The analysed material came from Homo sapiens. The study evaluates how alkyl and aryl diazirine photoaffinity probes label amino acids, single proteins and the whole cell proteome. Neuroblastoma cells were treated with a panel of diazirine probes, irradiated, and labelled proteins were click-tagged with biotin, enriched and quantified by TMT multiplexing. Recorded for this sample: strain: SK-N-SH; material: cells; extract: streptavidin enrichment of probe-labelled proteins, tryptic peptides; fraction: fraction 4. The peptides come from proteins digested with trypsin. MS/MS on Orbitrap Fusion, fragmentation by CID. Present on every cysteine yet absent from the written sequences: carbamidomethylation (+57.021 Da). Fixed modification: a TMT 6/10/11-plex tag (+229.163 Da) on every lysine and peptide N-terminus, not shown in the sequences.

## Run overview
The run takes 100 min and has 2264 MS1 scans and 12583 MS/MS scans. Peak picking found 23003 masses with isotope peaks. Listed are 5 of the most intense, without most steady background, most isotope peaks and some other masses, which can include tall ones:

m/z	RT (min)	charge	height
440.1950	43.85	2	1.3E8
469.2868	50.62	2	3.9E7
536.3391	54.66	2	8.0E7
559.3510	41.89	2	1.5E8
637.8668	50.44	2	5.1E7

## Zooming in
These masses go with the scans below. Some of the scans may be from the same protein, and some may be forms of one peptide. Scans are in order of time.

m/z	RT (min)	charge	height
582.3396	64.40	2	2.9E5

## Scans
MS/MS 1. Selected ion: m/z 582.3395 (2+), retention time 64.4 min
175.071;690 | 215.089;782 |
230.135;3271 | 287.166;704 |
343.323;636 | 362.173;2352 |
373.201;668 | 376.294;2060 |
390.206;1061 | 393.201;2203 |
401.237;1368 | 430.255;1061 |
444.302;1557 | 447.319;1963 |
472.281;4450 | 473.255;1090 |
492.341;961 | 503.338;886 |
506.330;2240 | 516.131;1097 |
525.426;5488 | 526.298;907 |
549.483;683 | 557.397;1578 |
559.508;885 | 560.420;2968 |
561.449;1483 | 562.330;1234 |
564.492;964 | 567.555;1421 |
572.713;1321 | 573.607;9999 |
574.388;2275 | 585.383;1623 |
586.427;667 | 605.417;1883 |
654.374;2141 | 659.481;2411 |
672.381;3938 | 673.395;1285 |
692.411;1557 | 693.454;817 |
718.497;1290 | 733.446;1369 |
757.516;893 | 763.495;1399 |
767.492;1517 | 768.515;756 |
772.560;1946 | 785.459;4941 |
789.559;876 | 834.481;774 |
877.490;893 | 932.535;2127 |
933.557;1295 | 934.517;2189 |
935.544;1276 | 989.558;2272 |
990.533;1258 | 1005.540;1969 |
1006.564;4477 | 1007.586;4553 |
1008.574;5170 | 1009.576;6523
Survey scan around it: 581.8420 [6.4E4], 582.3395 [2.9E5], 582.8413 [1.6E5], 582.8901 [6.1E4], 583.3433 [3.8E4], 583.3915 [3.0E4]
Assigned peaks:
y3-17 362.173
b2 401.237
y8-18^2 430.255
b3 472.281
b5-18 654.374
b5 672.381
b5 isotope 673.395
y6 692.411
b6 785.459
y8 877.490
b7 932.535
b8 989.558
Candidate sequences:
1. GNAISLFGR - 99%

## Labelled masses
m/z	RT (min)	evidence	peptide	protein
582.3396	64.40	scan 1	GNAISLFGR	ACACA